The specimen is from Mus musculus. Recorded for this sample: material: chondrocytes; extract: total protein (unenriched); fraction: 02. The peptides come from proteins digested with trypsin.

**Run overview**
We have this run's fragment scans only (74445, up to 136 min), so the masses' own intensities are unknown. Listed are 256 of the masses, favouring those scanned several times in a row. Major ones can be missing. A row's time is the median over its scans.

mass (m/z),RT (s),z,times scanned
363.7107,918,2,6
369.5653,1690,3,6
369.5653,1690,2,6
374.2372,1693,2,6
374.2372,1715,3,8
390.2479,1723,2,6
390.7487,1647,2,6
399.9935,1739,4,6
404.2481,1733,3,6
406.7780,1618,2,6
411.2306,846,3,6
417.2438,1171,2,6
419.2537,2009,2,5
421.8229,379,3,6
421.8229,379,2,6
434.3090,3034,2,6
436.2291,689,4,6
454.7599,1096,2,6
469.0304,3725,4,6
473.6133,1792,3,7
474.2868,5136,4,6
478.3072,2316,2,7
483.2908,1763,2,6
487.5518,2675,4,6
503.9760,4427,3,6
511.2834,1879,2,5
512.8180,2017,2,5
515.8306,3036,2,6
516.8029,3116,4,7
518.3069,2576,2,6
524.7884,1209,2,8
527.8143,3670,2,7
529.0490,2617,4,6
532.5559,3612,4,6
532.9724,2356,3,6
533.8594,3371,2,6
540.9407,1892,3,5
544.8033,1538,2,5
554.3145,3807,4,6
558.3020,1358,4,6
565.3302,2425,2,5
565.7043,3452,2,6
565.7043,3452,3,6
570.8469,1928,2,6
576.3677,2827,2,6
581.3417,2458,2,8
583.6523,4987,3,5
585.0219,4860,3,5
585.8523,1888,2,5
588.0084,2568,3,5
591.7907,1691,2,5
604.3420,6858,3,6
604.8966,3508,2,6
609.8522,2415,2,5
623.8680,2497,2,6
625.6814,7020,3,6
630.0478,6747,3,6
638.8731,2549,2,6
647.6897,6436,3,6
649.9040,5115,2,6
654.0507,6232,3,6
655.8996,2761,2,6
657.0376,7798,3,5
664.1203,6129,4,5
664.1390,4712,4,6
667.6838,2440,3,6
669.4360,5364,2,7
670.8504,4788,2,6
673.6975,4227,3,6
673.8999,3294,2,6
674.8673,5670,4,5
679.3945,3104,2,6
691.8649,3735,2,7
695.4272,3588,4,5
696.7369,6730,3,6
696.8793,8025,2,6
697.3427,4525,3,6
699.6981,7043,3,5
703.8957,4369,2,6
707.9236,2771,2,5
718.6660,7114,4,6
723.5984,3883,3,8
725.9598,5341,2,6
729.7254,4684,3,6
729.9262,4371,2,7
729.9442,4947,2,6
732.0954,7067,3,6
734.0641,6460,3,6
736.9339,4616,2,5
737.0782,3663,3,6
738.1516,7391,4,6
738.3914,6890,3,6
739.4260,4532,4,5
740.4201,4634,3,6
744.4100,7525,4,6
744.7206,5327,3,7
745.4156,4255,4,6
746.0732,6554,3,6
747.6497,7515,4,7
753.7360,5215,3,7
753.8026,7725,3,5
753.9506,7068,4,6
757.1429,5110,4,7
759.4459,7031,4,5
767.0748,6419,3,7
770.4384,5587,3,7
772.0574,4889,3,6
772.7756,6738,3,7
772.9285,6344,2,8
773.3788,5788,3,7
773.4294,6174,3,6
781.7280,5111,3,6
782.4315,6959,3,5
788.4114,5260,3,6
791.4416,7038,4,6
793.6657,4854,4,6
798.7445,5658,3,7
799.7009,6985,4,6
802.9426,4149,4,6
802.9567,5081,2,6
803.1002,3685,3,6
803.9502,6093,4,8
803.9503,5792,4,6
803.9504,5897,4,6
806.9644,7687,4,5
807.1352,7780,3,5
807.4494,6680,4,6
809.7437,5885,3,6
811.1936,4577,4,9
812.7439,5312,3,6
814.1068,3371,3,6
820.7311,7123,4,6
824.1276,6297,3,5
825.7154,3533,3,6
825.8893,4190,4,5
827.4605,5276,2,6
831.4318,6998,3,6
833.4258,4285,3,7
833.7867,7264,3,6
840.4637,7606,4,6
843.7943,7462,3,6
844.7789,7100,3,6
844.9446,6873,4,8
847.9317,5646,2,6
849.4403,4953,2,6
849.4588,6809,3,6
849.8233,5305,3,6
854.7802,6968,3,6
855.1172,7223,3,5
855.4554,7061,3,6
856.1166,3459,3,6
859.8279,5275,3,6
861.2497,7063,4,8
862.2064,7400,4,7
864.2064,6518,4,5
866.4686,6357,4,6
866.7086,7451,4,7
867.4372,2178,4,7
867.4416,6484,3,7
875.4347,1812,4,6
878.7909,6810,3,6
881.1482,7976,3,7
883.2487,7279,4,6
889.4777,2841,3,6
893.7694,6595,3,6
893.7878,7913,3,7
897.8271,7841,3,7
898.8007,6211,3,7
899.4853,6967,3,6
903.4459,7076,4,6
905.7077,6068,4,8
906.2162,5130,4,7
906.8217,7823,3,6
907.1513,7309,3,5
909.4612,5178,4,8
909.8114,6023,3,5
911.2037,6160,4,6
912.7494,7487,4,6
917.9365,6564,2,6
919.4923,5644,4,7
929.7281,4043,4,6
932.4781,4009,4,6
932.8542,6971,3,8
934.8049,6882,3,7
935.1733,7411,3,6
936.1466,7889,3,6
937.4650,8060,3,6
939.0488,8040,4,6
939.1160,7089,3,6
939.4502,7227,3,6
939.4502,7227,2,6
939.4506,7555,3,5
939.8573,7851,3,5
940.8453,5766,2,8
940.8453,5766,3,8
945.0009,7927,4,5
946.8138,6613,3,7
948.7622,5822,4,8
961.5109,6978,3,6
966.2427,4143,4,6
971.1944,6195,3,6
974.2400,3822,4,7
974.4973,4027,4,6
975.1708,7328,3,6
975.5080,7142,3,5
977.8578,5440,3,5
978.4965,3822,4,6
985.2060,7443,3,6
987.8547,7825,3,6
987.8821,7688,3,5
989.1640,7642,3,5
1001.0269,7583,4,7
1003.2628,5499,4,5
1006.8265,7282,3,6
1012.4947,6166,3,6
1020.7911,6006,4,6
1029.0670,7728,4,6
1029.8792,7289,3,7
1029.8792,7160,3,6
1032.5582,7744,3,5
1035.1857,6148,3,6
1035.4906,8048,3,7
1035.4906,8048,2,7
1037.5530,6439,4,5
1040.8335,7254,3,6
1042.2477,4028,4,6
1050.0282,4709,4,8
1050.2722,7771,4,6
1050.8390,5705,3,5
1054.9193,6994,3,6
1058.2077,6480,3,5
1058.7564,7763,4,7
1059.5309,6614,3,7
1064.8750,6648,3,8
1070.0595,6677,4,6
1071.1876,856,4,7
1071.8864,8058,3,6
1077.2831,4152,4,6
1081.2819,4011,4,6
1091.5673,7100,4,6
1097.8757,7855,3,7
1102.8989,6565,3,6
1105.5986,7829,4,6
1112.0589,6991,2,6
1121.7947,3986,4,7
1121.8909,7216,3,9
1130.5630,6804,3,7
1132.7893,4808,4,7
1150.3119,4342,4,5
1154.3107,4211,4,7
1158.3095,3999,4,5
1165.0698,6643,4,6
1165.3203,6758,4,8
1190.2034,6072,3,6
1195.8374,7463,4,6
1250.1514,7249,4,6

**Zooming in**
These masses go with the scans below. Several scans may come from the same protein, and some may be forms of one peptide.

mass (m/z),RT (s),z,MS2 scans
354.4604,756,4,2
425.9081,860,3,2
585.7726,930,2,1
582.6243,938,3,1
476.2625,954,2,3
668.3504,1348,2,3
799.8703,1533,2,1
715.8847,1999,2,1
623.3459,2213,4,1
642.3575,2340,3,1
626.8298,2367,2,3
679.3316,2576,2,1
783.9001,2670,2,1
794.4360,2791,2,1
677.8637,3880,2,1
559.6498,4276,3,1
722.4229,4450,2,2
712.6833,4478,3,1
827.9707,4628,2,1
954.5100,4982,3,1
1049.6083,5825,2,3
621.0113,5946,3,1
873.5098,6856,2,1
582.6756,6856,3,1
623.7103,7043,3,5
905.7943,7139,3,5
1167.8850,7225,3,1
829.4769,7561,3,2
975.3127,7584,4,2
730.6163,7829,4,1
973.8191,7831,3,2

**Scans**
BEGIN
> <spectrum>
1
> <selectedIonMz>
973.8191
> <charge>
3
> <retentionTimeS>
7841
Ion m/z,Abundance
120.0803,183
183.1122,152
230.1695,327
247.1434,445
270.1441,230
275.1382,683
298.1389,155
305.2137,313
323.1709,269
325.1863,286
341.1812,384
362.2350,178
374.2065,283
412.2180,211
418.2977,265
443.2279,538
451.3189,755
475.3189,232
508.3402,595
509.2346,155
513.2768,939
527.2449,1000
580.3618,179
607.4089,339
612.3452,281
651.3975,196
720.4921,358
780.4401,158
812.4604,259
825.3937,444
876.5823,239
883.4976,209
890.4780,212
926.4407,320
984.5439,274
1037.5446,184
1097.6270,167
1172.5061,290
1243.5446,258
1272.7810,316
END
Peak identities:
immonium F	120.0803
intact tag	305.2137
y1	451.3189
y2	580.3618
y3	651.3975
y4	780.4401
b4	825.3937
b5	926.4407
b7	1172.5061
b8	1243.5446
Leading candidate: [TMTpro]-DFEETMDALQADIDQLEAEK[TMTpro]
Reliability: fairly confident, 90%
Other candidates: none found
Protein: Dynactin subunit 1 (Dctn1, O08788)

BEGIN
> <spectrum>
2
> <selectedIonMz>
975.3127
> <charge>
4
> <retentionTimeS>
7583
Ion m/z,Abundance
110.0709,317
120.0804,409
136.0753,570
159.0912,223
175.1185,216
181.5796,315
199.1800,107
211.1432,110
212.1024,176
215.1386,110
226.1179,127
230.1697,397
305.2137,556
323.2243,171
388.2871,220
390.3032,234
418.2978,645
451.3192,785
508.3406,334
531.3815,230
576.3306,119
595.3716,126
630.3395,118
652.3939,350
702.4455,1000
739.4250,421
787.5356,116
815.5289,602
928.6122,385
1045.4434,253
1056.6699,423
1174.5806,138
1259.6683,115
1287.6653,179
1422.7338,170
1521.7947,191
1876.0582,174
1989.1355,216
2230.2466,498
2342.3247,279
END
Peak identities:
immonium Y	136.0753
int(LP)	211.1432
int(PN)	212.1024
int(LT)	215.1386
int(QP)	226.1179
intact tag	305.2137
a1	390.3032
b1	418.2978
y1	451.3192
y2	508.3406
b2	531.3815
y3	595.3716
y4	652.3939
b4	702.4455
y5	739.4250
a5	787.5356
b5	815.5289
b6	928.6122
b7	1056.6699
b14	1876.0582
b15	1989.1355
b18	2230.2466
Leading candidate: [TMTpro]-ILGNLLQPPNERPELPSGLYVLGLTGISGSGK[TMTpro]
Reliability: fairly confident, 90%
Other candidates: none found
Protein: Bifunctional coenzyme A synthase (Coasy, Q9DBL7)

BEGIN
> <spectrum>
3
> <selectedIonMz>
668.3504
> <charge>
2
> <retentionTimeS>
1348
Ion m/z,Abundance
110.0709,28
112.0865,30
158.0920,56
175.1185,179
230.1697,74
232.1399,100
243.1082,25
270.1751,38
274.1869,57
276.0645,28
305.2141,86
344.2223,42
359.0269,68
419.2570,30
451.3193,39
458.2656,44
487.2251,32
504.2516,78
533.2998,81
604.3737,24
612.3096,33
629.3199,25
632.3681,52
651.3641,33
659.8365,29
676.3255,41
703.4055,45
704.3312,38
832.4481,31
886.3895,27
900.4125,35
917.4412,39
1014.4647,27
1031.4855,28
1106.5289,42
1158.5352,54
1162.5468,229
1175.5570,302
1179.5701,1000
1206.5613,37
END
Peak identities:
immonium R-NH3	112.0865
y1-NH3	158.0920
y1	175.1185
intact tag	305.2141
b1	419.2570
y4-NH3	487.2251
y4	504.2516
b2	533.2998
a3	604.3737
b3	632.3681
parent-NH3^2+	659.8365
b4	703.4055
y6	704.3312
b5	832.4481
y8-NH3	900.4125
y8	917.4412
Leading candidate: [TMTpro]-NNVAENQSR
Reliability: confident, 99%
Other candidates: none found
Protein: Peptidyl-prolyl cis-trans isomerase FKBP4 (Fkbp4, P30416)

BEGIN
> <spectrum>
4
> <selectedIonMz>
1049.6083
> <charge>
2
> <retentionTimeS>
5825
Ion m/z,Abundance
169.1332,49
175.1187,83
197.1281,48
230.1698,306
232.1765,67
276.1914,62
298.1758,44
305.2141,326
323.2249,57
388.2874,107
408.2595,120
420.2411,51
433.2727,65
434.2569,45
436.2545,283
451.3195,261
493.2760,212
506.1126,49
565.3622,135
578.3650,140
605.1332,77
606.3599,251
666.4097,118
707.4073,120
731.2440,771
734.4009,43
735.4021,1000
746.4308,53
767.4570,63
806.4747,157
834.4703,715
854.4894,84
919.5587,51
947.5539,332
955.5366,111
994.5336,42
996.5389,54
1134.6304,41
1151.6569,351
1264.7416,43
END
Peak identities:
int(PV-CO)	169.1332
int(PV)	197.1281
int(PVT)	298.1758
intact tag	305.2141
a1	408.2595
b1	436.2545
y1	451.3195
b2	493.2760
y2	565.3622
a3	578.3650
b3	606.3599
y3	666.4097
a4	707.4073
b4	735.4021
y4	767.4570
a5	806.4747
b5	834.4703
y5	854.4894
a6	919.5587
b6	947.5539
y6	955.5366
y8-NH3	1134.6304
y8	1151.6569
y9	1264.7416
Leading candidate: [TMTpro]-MGLEVIPVTSTTNK[TMTpro]
Reliability: confident, 99%
Other candidates: none found
Protein: Pre-mRNA 3'-end-processing factor FIP1 (Fip1l1, Q9D824)

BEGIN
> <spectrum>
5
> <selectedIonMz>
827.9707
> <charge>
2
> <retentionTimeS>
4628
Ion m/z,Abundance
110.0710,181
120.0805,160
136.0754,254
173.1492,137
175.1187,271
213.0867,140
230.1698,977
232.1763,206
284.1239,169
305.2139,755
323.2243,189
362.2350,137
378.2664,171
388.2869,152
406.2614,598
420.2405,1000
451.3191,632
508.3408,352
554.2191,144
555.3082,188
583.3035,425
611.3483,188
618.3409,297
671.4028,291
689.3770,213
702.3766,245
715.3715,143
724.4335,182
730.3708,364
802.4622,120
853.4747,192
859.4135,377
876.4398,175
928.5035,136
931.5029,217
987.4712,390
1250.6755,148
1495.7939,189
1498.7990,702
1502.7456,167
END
Peak identities:
int(PDA)	284.1239
intact tag	305.2139
a1	378.2664
b1	406.2614
y1	451.3191
y2	611.3483
b3	618.3409
b4	689.3770
y3	724.4335
b5	802.4622
y4	853.4747
b6	931.5029
Leading candidate: [TMTpro]-TPDAIELC[Carbamidomethyl]K[TMTpro]
Reliability: confident, 99%
Other candidates: none found
Protein: Acetyl-coenzyme A transporter 1 (Slc33a1, Q99J27)

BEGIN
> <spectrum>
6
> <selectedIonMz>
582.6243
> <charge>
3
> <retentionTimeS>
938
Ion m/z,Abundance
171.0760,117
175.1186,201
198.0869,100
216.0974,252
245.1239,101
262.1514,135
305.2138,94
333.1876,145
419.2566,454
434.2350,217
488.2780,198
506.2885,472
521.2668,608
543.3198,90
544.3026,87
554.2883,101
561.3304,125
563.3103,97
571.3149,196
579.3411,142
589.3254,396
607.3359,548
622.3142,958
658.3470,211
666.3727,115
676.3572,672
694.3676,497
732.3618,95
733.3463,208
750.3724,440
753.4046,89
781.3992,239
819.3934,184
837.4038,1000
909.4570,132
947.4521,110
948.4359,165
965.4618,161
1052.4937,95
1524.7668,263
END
Peak identities:
y1	175.1186
int(SQ-H2O)	198.0869
int(SQ)	216.0974
y2-NH3	245.1239
y2	262.1514
intact tag	305.2138
y3	333.1876
b1	419.2566
y4	434.2350
b2-H2O	488.2780
b2	506.2885
y5	521.2668
a3	579.3411
b3-H2O	589.3254
b3	607.3359
y6	622.3142
a4	666.3727
b4-H2O	676.3572
b4	694.3676
y7-H2O	732.3618
y7-NH3	733.3463
y7	750.3724
a5	753.4046
b5	781.3992
y8-H2O	819.3934
y8	837.4038
b6	909.4570
y9-H2O	947.4521
y9-NH3	948.4359
y9	965.4618
y10	1052.4937
Leading candidate: [TMTpro]-NSTSSQSQTSTASR
Reliability: confident, 99%
Other candidates: none found
Protein: Pre-mRNA 3'-end-processing factor FIP1 (Fip1l1, Q9D824)

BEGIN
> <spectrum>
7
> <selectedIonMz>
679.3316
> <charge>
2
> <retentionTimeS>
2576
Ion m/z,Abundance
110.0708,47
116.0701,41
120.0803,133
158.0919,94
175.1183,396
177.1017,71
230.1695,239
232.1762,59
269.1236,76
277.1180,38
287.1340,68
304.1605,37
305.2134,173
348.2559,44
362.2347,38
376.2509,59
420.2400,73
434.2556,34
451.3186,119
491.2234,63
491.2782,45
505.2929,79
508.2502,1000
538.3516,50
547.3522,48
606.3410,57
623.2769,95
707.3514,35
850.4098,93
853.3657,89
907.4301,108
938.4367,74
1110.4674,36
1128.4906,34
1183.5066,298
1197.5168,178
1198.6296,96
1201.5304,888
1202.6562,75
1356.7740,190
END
Peak identities:
immonium F	120.0803
y1-NH3	158.0919
y1	175.1183
int(FE)	277.1180
y2-NH3	287.1340
y2	304.1605
intact tag	305.2134
a1	348.2559
b1	376.2509
y4-NH3	491.2234
b2	505.2929
y4	508.2502
b3	606.3410
y5	623.2769
b5	850.4098
y7	853.3657
b6	907.4301
Leading candidate: [TMTpro]-AETEDGFER
Reliability: confident, 99%
Other candidates: none found
Protein: Polyprenol dehydrogenase (Dhrsx, Q8VBZ0)

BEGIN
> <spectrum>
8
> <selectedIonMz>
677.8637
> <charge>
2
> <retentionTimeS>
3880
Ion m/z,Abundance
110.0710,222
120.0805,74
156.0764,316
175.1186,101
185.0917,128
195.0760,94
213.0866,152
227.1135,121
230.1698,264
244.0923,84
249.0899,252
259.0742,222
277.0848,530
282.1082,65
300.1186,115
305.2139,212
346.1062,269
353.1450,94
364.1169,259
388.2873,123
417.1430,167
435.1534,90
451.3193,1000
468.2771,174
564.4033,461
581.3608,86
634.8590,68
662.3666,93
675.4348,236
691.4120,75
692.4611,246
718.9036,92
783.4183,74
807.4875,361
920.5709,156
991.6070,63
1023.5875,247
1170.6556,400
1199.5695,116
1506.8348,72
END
Peak identities:
b2-CH4SO	213.0866
int(DQ)	244.0923
a2	249.0899
b2-H2O	259.0742
b2	277.0848
b3-CH4SO	300.1186
intact tag	305.2139
b3-H2O	346.1062
b3	364.1169
b4-H2O	417.1430
b4	435.1534
y1	451.3193
y2	564.4033
y3-NH3	675.4348
y3	692.4611
y4	807.4875
y5	920.5709
y6	991.6070
Leading candidate: M[Oxidation]ESALDQLK[TMTpro]
Reliability: confident, 99%
Other candidates: none found
Protein: Transaldolase (Taldo1, Q93092)

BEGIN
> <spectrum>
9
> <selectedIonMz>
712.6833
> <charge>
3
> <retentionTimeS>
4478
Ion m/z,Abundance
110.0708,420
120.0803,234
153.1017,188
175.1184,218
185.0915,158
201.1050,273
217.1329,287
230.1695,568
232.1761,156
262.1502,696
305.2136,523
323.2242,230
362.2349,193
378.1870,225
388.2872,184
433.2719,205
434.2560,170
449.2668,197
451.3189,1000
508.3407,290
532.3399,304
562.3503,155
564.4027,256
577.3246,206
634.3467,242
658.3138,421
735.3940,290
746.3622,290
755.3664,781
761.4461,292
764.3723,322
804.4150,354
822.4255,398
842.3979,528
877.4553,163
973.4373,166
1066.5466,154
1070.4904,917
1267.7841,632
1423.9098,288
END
Peak identities:
immonium F	120.0803
y1	175.1184
int(SP)	185.0915
y2	262.1502
intact tag	305.2136
b1	362.2349
y7^2+	378.1870
b2	449.2668
b3	577.3246
b4	634.3467
y6	658.3138
b5	735.3940
y7	755.3664
b6-H2O	804.4150
b6	822.4255
y8	842.3979
y9	973.4373
b8	1066.5466
y10	1070.4904
Leading candidate: [TMTpro]-GSQGTSPFPMSPPSPDSR
Reliability: confident, 99%
Other candidates: none found
Protein: Liprin-beta-1 (Ppfibp1, Q8C8U0)

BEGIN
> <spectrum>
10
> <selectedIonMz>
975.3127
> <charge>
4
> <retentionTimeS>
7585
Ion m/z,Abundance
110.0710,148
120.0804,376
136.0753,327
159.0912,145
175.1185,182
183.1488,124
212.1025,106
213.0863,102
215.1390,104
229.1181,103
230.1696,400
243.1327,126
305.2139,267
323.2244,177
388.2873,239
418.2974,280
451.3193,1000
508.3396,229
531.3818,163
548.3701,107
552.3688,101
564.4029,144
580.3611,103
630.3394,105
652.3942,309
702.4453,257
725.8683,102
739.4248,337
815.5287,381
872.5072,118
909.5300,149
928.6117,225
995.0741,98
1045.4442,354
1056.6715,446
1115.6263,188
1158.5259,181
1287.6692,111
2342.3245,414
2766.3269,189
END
Same precursor as scan 2 and at about the same time. Shared peaks include scan 2's b4, b5, b6, b7, y1, y2, y4 and y5.
Peak identities:
immonium Y	136.0753
int(PN)	212.1025
int(LT)	215.1390
int(EL)	243.1327
intact tag	305.2139
b1	418.2974
y1	451.3193
y2	508.3396
b2	531.3818
y4	652.3942
b4	702.4453
y5	739.4248
b5	815.5287
y7	909.5300
b6	928.6117
b15^2+	995.0741
b7	1056.6715
b18^2+	1115.6263
Leading candidate: [TMTpro]-ILGNLLQPPNERPELPSGLYVLGLTGISGSGK[TMTpro]
Reliability: fairly confident, 90%
Other candidates: none found
Protein: Bifunctional coenzyme A synthase (Coasy, Q9DBL7)

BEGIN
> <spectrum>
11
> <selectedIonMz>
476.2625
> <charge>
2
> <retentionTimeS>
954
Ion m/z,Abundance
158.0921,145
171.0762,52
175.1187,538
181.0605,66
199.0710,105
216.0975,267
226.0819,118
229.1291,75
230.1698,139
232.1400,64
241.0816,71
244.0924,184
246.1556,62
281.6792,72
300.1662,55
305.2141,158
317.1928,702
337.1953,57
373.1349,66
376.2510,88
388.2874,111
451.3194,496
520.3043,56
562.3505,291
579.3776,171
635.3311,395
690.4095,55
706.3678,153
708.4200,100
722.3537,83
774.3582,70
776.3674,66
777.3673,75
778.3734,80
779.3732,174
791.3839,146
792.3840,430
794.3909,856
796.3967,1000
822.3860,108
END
Peak identities:
y1-NH3	158.0921
y1	175.1187
y2-NH3	229.1291
int(GDA)	244.0924
y2	246.1556
y3-NH3	300.1662
intact tag	305.2141
y3	317.1928
b1	376.2510
b3	520.3043
b4	635.3311
b5	706.3678
Leading candidate: [TMTpro]-ASGDAAR
Reliability: leaning, 70%
Other candidates: none found

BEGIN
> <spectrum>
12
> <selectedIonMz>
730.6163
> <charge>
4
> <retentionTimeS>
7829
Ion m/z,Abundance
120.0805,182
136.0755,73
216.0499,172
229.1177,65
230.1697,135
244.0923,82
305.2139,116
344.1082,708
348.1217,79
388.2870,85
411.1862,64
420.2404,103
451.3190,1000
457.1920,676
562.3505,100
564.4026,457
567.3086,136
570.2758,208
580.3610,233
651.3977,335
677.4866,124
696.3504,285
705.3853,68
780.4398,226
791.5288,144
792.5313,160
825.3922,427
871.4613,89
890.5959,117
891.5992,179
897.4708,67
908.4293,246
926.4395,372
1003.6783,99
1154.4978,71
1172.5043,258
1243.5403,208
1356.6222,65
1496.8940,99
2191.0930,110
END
The same neutral mass as scan 1, at another charge and at about the same time. Recurring here: that scan's b4, b5, b7, b8, y1, y2, y3 and y4.
Peak identities:
immonium F	120.0805
int(DI)	229.1177
int(DQ)	244.0923
intact tag	305.2139
int(TMD)	348.1217
b1	420.2404
y1	451.3190
y2-H2O	562.3505
b2	567.3086
y2	580.3610
y3	651.3977
b3	696.3504
y4	780.4398
b4	825.3922
b5-H2O	908.4293
b5	926.4395
b7-H2O	1154.4978
b7	1172.5043
b8	1243.5403
b9	1356.6222
Leading candidate: [TMTpro]-DFEETMDALQADIDQLEAEK[TMTpro]
Reliability: confident, 99%
Other candidates: none found
Protein: Dynactin subunit 1 (Dctn1, O08788)

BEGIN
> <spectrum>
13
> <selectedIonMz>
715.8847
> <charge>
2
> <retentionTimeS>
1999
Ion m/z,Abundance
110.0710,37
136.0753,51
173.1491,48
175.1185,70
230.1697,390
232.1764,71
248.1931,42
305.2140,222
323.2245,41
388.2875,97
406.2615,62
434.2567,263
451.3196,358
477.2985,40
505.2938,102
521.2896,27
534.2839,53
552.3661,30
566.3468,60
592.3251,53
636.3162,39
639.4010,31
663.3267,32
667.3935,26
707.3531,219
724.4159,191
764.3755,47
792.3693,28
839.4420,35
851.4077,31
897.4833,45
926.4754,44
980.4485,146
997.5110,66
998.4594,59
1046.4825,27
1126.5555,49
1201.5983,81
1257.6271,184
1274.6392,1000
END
Peak identities:
intact tag	305.2140
a1	406.2615
b1	434.2567
y1	451.3196
a2	477.2985
b2	505.2938
y2	566.3468
b3	592.3251
y3	667.3935
b4	707.3531
y4	724.4159
b5	764.3755
y5	839.4420
y6	926.4754
b7	980.4485
y7	997.5110
Leading candidate: [TMTpro]-EASDGTDK[TMTpro]
Reliability: confident, 99%
Other candidates: none found
Protein: Liprin-beta-1 (Ppfibp1, Q8C8U0)

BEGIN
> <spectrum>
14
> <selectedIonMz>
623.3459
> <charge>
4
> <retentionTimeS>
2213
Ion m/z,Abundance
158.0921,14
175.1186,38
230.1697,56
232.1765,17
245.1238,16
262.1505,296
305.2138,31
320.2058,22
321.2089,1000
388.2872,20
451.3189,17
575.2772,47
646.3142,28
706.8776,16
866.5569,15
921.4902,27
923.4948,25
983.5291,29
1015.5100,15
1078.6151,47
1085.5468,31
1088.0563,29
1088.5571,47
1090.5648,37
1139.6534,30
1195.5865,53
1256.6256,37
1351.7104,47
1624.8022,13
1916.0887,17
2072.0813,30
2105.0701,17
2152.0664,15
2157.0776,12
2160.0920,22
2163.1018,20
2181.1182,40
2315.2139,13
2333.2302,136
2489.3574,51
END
Peak identities:
y1-NH3	158.0921
y1	175.1186
y2-NH3	245.1238
y2	262.1505
intact tag	305.2138
y5	575.2772
y6	646.3142
b8^2+	706.8776
b2	866.5569
y7	1078.6151
b5	1139.6534
y10	1351.7104
y13	1624.8022
b10	1916.0887
Leading candidate: [TMTpro]-K[TMTpro]EASDGTDK[TMTpro]APTDSR
Reliability: confident, 99%
Other candidates: none found
Protein: Liprin-beta-1 (Ppfibp1, Q8C8U0)

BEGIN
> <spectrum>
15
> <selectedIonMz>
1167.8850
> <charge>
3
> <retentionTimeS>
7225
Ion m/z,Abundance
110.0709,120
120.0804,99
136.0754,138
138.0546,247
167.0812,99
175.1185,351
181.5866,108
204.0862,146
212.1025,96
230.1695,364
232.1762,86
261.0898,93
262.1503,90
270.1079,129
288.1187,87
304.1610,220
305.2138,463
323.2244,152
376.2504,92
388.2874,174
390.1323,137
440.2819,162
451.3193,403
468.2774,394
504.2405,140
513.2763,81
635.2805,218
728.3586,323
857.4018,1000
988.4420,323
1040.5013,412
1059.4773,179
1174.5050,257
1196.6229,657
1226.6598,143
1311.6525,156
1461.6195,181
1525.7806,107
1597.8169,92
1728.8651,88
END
Peak identities:
immonium Y	136.0754
y1	175.1185
int(ME)	261.0898
int(ADT-H2O)	270.1079
int(ADT)	288.1187
y2	304.1610
intact tag	305.2138
int(MEE)	390.1323
a1	440.2819
b1	468.2774
y4	504.2405
y5	635.2805
b3	728.3586
b4	857.4018
b5	988.4420
b6	1059.4773
b7	1174.5050
y7	1196.6229
y8	1311.6525
b10	1461.6195
y10	1525.7806
Leading candidate: [TMTpro]-YMEEMADTADAIEMATLDK[TMTpro]EMAEER
Reliability: confident, 99%
Other candidates: none found
Protein: Dynactin subunit 1 (Dctn1, O08788)

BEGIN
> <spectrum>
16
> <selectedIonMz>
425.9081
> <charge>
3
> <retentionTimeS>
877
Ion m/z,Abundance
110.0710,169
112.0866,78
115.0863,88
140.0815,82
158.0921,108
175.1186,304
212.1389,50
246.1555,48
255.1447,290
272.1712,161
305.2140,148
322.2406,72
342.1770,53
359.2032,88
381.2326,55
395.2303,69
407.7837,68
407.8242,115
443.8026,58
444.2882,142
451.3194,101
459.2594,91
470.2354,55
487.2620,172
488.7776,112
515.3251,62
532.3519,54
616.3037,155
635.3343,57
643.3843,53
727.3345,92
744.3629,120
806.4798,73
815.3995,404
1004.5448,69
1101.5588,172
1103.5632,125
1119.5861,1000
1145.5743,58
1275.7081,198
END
Peak identities:
immonium R-NH3	112.0866
y1-NH3	158.0921
y1	175.1186
y2-NH3	255.1447
y2	272.1712
intact tag	305.2140
y3-NH3	342.1770
y3	359.2032
b4^2+	395.2303
b5^2+	459.2594
y4-NH3	470.2354
y4	487.2620
b2-NH3	515.3251
b2	532.3519
y5	616.3037
b3-NH3	643.3843
y6-NH3	727.3345
y6	744.3629
y7	815.3995
b6	1004.5448
parent	1275.7081
Leading candidate: [TMTpro]-RAQEQSPR
Reliability: confident, 99%
Other candidates: none found
Protein: Cytokine-like nuclear factor N-PAC (Glyr1, Q922P9)

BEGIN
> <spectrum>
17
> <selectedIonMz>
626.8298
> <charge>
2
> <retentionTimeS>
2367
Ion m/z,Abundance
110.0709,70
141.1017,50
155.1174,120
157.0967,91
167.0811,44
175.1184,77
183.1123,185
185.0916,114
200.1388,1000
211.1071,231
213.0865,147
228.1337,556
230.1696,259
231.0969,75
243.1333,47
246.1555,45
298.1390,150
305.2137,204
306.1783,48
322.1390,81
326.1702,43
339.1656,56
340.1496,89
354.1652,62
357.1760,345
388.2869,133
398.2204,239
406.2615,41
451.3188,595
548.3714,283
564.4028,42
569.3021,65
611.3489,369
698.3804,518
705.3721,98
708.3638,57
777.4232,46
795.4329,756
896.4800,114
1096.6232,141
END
Peak identities:
int(PS-CO)	157.0967
int(PS-H2O)	167.0811
int(PS)	185.0916
a2	200.1388
b2-NH3	211.1071
int(ET-H2O)	213.0865
b2	228.1337
int(ET)	231.0969
int(LE)	243.1333
intact tag	305.2137
b3-H2O	339.1656
b3-NH3	340.1496
b3	357.1760
y4^2+	398.2204
y1	451.3188
y2	611.3489
y3	698.3804
y4-H2O	777.4232
y4	795.4329
y5	896.4800
Leading candidate: NLETPSC[Carbamidomethyl]K[TMTpro]
Reliability: confident, 99%
Other candidates: none found
Protein: Adenylate kinase 2, mitochondrial (Ak2, Q9WTP6)

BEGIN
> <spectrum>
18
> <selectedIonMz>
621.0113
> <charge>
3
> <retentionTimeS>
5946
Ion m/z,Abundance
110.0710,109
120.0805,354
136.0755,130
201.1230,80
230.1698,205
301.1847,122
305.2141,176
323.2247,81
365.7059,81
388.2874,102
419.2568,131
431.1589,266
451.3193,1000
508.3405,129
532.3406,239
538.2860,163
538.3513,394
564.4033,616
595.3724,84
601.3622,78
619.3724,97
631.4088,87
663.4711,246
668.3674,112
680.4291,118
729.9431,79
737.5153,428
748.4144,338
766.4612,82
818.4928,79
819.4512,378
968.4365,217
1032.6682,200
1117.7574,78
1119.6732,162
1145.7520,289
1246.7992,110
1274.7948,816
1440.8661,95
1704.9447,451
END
Peak identities:
immonium F	120.0805
intact tag	305.2141
b1	419.2568
y1	451.3193
b2	532.3406
y2	538.3513
b3-H2O	601.3622
b3	619.3724
b4	748.4144
y4	766.4612
b5	819.4512
Leading candidate: [TMTpro]-NISEAFEDLSK[TMTpro]
Reliability: confident, 99%
Other candidates: none found
Protein: Vacuolar protein-sorting-associated protein 36 (Vps36, Q91XD6)

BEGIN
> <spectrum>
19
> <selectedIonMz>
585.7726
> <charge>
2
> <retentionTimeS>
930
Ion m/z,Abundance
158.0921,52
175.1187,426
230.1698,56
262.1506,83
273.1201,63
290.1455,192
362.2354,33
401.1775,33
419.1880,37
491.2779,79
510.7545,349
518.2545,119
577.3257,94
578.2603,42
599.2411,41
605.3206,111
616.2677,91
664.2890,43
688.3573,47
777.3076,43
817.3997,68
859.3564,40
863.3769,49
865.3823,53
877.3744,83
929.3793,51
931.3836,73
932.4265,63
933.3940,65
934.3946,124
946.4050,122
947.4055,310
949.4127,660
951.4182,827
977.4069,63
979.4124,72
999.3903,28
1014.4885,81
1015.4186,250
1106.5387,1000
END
Peak identities:
y1-NH3	158.0921
y1	175.1187
y2-NH3	273.1201
y2	290.1455
b1	362.2354
y3-H2O	401.1775
y3	419.1880
b2	491.2779
a3	577.3257
b3	605.3206
y5-CH4SO	616.2677
b4-CH4SO	688.3573
b5-CH4SO	817.3997
b6-CH4SO	932.4265
Leading candidate: [TMTpro]-GENM[Oxidation]EDR
Reliability: confident, 99%
Other candidates: none found
Protein: Hepatoma-derived growth factor-related protein 2 (Hdgfl2, Q3UMU9)

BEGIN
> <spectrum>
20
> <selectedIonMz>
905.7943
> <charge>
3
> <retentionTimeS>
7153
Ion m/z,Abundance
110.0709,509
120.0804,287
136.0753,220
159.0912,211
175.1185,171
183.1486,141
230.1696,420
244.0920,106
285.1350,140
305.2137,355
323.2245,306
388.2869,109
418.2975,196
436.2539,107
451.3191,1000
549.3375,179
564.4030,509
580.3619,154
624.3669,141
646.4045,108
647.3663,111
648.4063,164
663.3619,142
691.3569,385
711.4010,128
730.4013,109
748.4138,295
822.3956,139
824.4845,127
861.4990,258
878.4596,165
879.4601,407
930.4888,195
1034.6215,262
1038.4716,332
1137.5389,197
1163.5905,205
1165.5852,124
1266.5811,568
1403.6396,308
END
Peak identities:
immonium H	110.0709
immonium F	120.0804
int(HF)	285.1350
intact tag	305.2137
y1	451.3191
y2	580.3619
a4	663.3619
b4	691.3569
y3	711.4010
b5	822.3956
y4	824.4845
y6	1034.6215
b7	1038.4716
b8	1137.5389
b9	1266.5811
b10	1403.6396
Leading candidate: [TMTpro]-GDVDMSEVEHFMPILMEK[TMTpro]
Reliability: confident, 99%
Other candidates: none found
Protein: AP-1 complex subunit mu-1 (Ap1m1, P35585)

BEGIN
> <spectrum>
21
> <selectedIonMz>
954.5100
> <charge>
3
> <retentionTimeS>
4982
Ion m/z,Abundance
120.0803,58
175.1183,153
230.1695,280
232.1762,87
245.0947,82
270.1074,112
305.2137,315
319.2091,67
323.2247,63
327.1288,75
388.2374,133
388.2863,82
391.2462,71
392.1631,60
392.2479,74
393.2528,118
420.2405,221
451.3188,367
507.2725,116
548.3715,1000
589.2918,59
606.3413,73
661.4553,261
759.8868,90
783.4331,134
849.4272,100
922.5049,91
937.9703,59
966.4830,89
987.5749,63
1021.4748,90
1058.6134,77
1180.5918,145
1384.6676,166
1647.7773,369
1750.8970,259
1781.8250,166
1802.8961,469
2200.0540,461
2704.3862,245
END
Peak identities:
int(PGD)	270.1074
intact tag	305.2137
int(GPGD)	327.1288
a1	392.2479
b1	420.2405
y1	451.3188
b2	507.2725
y2	548.3715
b9^2+	589.2918
b3	606.3413
y3	661.4553
b12^2+	759.8868
b6	849.4272
b16^2+	937.9703
b17^2+	966.4830
y7	987.5749
b8	1021.4748
y8	1058.6134
Leading candidate: [TMTpro]-DSVGGEGDREVLLGDAGPGDLPK[TMTpro]
Reliability: confident, 99%
Other candidates: none found
Protein: Acetyl-coenzyme A transporter 1 (Slc33a1, Q99J27)

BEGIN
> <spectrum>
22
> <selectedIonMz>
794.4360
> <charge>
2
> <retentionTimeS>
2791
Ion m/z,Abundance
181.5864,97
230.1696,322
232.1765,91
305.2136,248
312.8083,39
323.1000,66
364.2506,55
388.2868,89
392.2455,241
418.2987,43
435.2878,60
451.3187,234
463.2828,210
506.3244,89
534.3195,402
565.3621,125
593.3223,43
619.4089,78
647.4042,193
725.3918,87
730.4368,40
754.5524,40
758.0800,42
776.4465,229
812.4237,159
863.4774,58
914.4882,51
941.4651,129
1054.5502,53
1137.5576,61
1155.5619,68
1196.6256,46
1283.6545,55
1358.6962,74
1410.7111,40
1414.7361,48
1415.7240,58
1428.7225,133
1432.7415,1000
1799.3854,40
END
Peak identities:
intact tag	305.2136
a1	364.2506
b1	392.2455
a2	435.2878
y1	451.3187
b2	463.2828
a3	506.3244
b3	534.3195
y2	565.3621
a4	619.4089
b4	647.4042
y3	725.3918
b5	776.4465
y4	812.4237
b6	863.4774
y5	941.4651
y6	1054.5502
b8	1137.5576
y8	1196.6256
Leading candidate: [TMTpro]-SAAIESC[Carbamidomethyl]NK[TMTpro]
Reliability: confident, 99%
Other candidates: none found
Protein: Peptidyl-prolyl cis-trans isomerase FKBP4 (Fkbp4, P30416)

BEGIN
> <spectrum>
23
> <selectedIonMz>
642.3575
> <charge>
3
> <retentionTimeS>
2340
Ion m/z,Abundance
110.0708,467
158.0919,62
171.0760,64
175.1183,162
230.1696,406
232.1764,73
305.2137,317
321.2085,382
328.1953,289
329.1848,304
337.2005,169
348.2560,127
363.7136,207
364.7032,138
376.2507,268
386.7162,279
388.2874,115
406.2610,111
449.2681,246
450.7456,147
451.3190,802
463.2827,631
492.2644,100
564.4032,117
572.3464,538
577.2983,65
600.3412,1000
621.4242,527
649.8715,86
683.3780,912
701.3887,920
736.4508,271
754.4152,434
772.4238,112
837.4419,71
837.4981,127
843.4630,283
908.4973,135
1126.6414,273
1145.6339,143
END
Peak identities:
immonium H	110.0708
intact tag	305.2137
b5^2+	386.7162
b1	406.2610
b7^2+	450.7456
y1	451.3190
b2	463.2827
b8-H2O^2+	492.2644
y2	564.4032
a3	572.3464
b3	600.3412
y3	621.4242
b4-H2O	683.3780
b4	701.3887
y4	736.4508
b5-H2O	754.4152
b5	772.4238
y5	837.4981
b6	843.4630
Leading candidate: [TMTpro]-TGHTAAGTSTN[Deamidated]GIK[TMTpro]
Reliability: confident, 99%
Other candidates: none found
Protein: N(4)-(beta-N-acetylglucosaminyl)-L-asparaginase (Aga, Q64191)

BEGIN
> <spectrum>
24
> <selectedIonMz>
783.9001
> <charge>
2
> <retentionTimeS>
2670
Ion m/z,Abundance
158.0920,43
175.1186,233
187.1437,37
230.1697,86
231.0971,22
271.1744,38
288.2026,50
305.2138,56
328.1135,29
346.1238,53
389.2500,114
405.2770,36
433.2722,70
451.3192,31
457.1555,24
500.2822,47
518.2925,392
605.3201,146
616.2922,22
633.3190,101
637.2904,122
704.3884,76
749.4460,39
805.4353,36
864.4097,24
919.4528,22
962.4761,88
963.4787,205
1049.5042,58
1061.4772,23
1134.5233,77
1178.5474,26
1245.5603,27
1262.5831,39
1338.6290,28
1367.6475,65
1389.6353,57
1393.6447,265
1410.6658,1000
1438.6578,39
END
Peak identities:
y1-NH3	158.0920
y1	175.1186
int(TE)	231.0971
y2-NH3	271.1744
y2	288.2026
intact tag	305.2138
int(TED-H2O)	328.1135
int(TED)	346.1238
y3	389.2500
a1	405.2770
b1	433.2722
y4-H2O	500.2822
y4	518.2925
b3	605.3201
y5-NH3	616.2922
y5	633.3190
b4	704.3884
b5	805.4353
y8	962.4761
b7	1049.5042
y10	1134.5233
b8	1178.5474
Leading candidate: [TMTpro]-QGDVTEDETIR
Reliability: confident, 99%
Other candidates: none found
Protein: Vacuolar protein-sorting-associated protein 36 (Vps36, Q91XD6)

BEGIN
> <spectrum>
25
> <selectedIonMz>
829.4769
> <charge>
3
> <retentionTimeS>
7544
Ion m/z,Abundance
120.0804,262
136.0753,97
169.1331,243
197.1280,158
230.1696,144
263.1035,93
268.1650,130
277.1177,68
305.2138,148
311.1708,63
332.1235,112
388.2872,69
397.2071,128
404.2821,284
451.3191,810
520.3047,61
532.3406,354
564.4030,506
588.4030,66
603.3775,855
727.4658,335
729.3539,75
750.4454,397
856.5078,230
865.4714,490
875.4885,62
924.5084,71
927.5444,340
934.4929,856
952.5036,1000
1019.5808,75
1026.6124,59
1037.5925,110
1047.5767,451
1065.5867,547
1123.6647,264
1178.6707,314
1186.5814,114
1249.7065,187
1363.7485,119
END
Peak identities: -
Leading candidate: no confident match

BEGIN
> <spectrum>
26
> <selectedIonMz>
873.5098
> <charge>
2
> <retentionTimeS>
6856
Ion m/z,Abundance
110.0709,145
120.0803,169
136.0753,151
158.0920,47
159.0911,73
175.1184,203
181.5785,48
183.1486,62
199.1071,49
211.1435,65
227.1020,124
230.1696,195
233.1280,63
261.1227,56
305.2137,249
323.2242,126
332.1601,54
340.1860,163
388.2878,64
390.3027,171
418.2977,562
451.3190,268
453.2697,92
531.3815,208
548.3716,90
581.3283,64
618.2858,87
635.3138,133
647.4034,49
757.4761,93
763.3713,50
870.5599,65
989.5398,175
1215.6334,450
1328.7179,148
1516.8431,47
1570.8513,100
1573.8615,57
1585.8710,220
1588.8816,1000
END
Peak identities:
immonium Y	136.0753
y1-NH3	158.0920
y1	175.1184
int(LP-CO)	183.1486
int(PE-CO)	199.1071
int(LP)	211.1435
int(PE)	227.1020
int(PY-CO)	233.1280
int(PY)	261.1227
intact tag	305.2137
int(PYA)	332.1601
int(LPE)	340.1860
a1	390.3027
b1	418.2977
int(LPEL)	453.2697
b2	531.3815
int(PELLQ)	581.3283
y5-NH3	618.2858
y5	635.3138
b4	757.4761
y6	763.3713
b5	870.5599
y8	989.5398
y10	1215.6334
y11	1328.7179
Leading candidate: [TMTpro]-LLPELLQPYAER
Reliability: confident, 99%
Other candidates: none found
Protein: Bifunctional coenzyme A synthase (Coasy, Q9DBL7)

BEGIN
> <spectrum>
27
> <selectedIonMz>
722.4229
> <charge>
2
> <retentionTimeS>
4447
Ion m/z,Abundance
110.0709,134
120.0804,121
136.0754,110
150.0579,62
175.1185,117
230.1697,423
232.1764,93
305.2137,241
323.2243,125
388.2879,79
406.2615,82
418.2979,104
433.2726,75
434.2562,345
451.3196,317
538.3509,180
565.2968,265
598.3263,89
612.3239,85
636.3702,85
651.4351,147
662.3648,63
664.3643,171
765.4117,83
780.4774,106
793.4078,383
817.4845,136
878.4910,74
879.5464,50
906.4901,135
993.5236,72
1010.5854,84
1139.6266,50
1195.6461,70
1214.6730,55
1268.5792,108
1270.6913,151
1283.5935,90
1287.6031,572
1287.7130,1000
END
Peak identities:
intact tag	305.2137
a1	406.2615
b1	434.2562
y1	451.3196
y2	538.3509
b2	565.2968
a3	636.3702
y3	651.4351
b3	664.3643
a4	765.4117
y4	780.4774
b4	793.4078
a5	878.4910
y5	879.5464
b5	906.4901
b6	993.5236
y6	1010.5854
Leading candidate: [TMTpro]-EMVELSK[TMTpro]
Reliability: confident, 99%
Other candidates: none found
Protein: Vacuolar protein-sorting-associated protein 36 (Vps36, Q91XD6)

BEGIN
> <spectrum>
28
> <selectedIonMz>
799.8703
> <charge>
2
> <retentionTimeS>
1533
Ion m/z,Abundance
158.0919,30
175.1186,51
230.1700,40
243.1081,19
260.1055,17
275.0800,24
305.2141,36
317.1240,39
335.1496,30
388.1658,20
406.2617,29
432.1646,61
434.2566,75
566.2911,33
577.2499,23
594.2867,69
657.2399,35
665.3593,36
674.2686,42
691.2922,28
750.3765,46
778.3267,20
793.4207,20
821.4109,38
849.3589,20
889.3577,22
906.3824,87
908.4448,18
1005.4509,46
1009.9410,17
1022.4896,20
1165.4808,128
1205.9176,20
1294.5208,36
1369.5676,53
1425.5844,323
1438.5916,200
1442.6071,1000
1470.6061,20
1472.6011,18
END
Peak identities:
y1-NH3	158.0919
y1	175.1186
intact tag	305.2141
y2	335.1496
int(C[Carbamidomethyl]VGA)	388.1658
a1	406.2617
y3-NH3	432.1646
b1	434.2566
a2	566.2911
y4	577.2499
b2	594.2867
a3	665.3593
y5-NH3	674.2686
y5	691.2922
b4	750.3765
y6	778.3267
a5	793.4207
b5	821.4109
y7	849.3589
y8-NH3	889.3577
y8	906.3824
b6	908.4448
y9	1005.4509
b7	1022.4896
y10	1165.4808
Leading candidate: [TMTpro]-EC[Carbamidomethyl]VGASNQNC[Carbamidomethyl]R
Reliability: confident, 99%
Other candidates: none found
Protein: Acetyl-coenzyme A transporter 1 (Slc33a1, Q99J27)

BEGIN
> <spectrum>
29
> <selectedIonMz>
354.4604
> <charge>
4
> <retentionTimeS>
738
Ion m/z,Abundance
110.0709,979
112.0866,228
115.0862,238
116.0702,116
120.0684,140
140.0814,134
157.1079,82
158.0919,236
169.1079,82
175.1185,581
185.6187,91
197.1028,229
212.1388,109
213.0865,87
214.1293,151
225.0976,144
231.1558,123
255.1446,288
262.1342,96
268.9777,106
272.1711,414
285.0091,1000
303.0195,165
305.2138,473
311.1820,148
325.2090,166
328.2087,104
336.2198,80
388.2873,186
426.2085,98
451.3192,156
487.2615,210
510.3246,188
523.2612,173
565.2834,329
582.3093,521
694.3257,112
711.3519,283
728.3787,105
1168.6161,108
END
Peak identities:
immonium R-NH3	112.0866
y1-H2O	157.1079
y1-NH3	158.0919
y1	175.1185
b3^2+	185.6187
b2-NH3	197.1028
b2	214.1293
y2-NH3	255.1446
y2	272.1711
intact tag	305.2138
int(GRP)	311.1820
int(GRPD)	426.2085
b5-NH3	565.2834
b5	582.3093
b6-NH3	694.3257
b6	711.3519
Leading candidate: RGRPDEK[TMTpro]PR
Reliability: confident, 99%
Other candidates: none found
Protein: Hepatoma-derived growth factor-related protein 2 (Hdgfl2, Q3UMU9)

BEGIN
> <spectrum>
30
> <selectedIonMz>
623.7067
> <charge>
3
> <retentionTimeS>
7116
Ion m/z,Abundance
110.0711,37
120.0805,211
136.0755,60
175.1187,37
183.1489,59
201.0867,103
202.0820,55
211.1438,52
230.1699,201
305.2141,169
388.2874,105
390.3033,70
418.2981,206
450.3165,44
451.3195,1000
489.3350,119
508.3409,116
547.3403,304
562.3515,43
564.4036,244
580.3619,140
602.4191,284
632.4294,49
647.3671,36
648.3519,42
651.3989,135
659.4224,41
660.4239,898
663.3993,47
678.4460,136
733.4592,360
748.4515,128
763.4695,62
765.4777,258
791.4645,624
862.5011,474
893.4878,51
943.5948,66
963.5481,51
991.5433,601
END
Peak identities:
int(AE)	201.0867
int(SN)	202.0820
intact tag	305.2141
a1	390.3033
b1	418.2981
y1	451.3195
b2	547.3403
y2	564.4036
a3	632.4294
b3	660.4239
y3	678.4460
y4-NH3	748.4515
a4	763.4695
y4	765.4777
b4	791.4645
b5	862.5011
a6	963.5481
b6	991.5433
Leading candidate: [TMTpro]-LELMAEISNLK[TMTpro]
Reliability: confident, 99%
Other candidates: none found
Protein: Liprin-beta-1 (Ppfibp1, Q8C8U0)

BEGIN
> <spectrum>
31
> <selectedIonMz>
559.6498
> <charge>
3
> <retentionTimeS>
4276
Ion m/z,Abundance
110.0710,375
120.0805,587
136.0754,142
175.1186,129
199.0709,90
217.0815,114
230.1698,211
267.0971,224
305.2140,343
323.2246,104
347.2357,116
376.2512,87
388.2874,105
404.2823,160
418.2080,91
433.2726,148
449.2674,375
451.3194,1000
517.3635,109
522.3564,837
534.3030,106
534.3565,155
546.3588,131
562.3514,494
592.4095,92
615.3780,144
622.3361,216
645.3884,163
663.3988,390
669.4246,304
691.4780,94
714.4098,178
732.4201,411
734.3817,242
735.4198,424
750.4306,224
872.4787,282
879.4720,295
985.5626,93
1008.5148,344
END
Peak identities:
immonium F	120.0805
int(SE-H2O)	199.0709
int(SE)	217.0815
intact tag	305.2140
b2	449.2674
y1	451.3194
y2	522.3564
a3	534.3565
b3	562.3514
b4-H2O	645.3884
b4	663.3988
y3	669.4246
b5-H2O	732.4201
b5	750.4306
b6	879.4720
b7	1008.5148
Leading candidate: [TMTpro]-GSLTSEEFAK[TMTpro]
Reliability: confident, 99%
Other candidates: none found
Protein: Vacuolar protein-sorting-associated protein 36 (Vps36, Q91XD6)

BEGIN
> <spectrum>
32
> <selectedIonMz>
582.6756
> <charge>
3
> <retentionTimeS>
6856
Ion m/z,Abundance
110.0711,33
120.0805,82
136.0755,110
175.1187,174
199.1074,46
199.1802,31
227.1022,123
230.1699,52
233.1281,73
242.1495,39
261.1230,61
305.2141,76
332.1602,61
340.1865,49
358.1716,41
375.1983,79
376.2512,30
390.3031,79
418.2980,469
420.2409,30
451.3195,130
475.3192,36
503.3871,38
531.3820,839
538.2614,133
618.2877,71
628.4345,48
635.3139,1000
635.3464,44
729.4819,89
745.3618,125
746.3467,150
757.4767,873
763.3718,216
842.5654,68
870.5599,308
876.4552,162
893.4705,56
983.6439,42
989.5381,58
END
The same neutral mass as scan 26, in a different charge state and at about the same time. The peaks in common include scan 26's b1, b2, b4, b5, y1, y5, y6 and y8.
Peak identities:
immonium Y	136.0755
y1	175.1187
int(PE-CO)	199.1074
int(PE)	227.1022
int(LQ)	242.1495
y4-NH3^2+	261.1230
intact tag	305.2141
int(PYA)	332.1602
int(LPE)	340.1865
y3-NH3	358.1716
y3	375.1983
a1	390.3031
b1	418.2980
a2	503.3871
b2	531.3820
y4	538.2614
y5-NH3	618.2877
b3	628.4345
y5	635.3139
a4	729.4819
y6-H2O	745.3618
y6-NH3	746.3467
b4	757.4767
y6	763.3718
a5	842.5654
b5	870.5599
y7	876.4552
b6	983.6439
y8	989.5381
Leading candidate: [TMTpro]-LLPELLQPYAER
Reliability: confident, 99%
Other candidates: none found
Protein: Bifunctional coenzyme A synthase (Coasy, Q9DBL7)

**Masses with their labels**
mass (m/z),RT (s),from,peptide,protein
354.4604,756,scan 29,RGRPDEK[TMTpro]PR,Hdgfl2
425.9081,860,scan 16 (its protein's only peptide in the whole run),[TMTpro]-RAQEQSPR,Glyr1 (rests on one peptide)
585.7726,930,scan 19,[TMTpro]-GENM[Oxidation]EDR,Hdgfl2
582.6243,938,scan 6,[TMTpro]-NSTSSQSQTSTASR,Fip1l1
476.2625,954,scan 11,[TMTpro]-ASGDAAR (uncertain),-
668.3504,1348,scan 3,[TMTpro]-NNVAENQSR,Fkbp4
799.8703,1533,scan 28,[TMTpro]-EC[Carbamidomethyl]VGASNQNC[Carbamidomethyl]R,Slc33a1
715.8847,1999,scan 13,[TMTpro]-EASDGTDK[TMTpro],Ppfibp1
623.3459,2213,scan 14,[TMTpro]-K[TMTpro]EASDGTDK[TMTpro]APTDSR,Ppfibp1
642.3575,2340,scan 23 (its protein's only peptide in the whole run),[TMTpro]-TGHTAAGTSTN[Deamidated]GIK[TMTpro],Aga (rests on one peptide)
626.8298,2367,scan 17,NLETPSC[Carbamidomethyl]K[TMTpro],Ak2
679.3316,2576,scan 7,[TMTpro]-AETEDGFER,Dhrsx
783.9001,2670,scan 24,[TMTpro]-QGDVTEDETIR,Vps36
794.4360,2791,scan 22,[TMTpro]-SAAIESC[Carbamidomethyl]NK[TMTpro],Fkbp4
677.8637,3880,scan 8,M[Oxidation]ESALDQLK[TMTpro],Taldo1
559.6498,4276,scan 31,[TMTpro]-GSLTSEEFAK[TMTpro],Vps36
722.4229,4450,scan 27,[TMTpro]-EMVELSK[TMTpro],Vps36
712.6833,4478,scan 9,[TMTpro]-GSQGTSPFPMSPPSPDSR,Ppfibp1
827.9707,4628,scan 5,[TMTpro]-TPDAIELC[Carbamidomethyl]K[TMTpro],Slc33a1
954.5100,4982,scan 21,[TMTpro]-DSVGGEGDREVLLGDAGPGDLPK[TMTpro],Slc33a1
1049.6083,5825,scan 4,[TMTpro]-MGLEVIPVTSTTNK[TMTpro],Fip1l1
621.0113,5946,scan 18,[TMTpro]-NISEAFEDLSK[TMTpro],Vps36
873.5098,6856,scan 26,[TMTpro]-LLPELLQPYAER,Coasy
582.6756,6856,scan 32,[TMTpro]-LLPELLQPYAER,Coasy
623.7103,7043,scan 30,[TMTpro]-LELMAEISNLK[TMTpro],Ppfibp1
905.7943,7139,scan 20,[TMTpro]-GDVDMSEVEHFMPILMEK[TMTpro],Ap1m1
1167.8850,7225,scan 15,[TMTpro]-YMEEMADTADAIEMATLDK[TMTpro]EMAEER,Dctn1
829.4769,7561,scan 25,unknown,-
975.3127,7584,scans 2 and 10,[TMTpro]-ILGNLLQPPNERPELPSGLYVLGLTGISGSGK[TMTpro],Coasy
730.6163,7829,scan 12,[TMTpro]-DFEETMDALQADIDQLEAEK[TMTpro],Dctn1
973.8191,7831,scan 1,[TMTpro]-DFEETMDALQADIDQLEAEK[TMTpro],Dctn1

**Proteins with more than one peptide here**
- Scans 1, 12 and 15: 2 peptides of Dynactin subunit 1 (Dctn1, O08788). These scans cover residues 293-317 and 1011-1030 of its 1281 residues.
- Scans 2, 10, 26 and 32: 2 peptides of Bifunctional coenzyme A synthase (Coasy, Q9DBL7). These scans cover residues 235-246 and 339-370 of its 563 residues.
- Scans 3 and 22: 2 peptides of Peptidyl-prolyl cis-trans isomerase FKBP4 (Fkbp4, P30416). These scans cover residues 336-344 and 445-453 of its 458 residues.
- Scans 4 and 6: 2 peptides of Pre-mRNA 3'-end-processing factor FIP1 (Fip1l1, Q9D824). These scans cover residues 196-209 and 249-262 of its 581 residues.
- Scans 5, 21 and 28: 3 peptides of Acetyl-coenzyme A transporter 1 (Slc33a1, Q99J27). These scans cover residues 41-63 and 479-498 of its 550 residues.
- Scans 9, 13, 14 and 30: 4 peptides of Liprin-beta-1 (Ppfibp1, Q8C8U0). These scans cover residues 170-180, 441-455 and 525-542 of its 969 residues.
- Scans 18, 24, 27 and 31: 4 peptides of Vacuolar protein-sorting-associated protein 36 (Vps36, Q91XD6). These scans cover residues 173-183, 190-196, 206-216 and 335-344 of its 386 residues.
- Scans 19 and 29: 2 peptides of Hepatoma-derived growth factor-related protein 2 (Hdgfl2, Q3UMU9). These scans cover residues 429-437 and 606-612 of its 669 residues.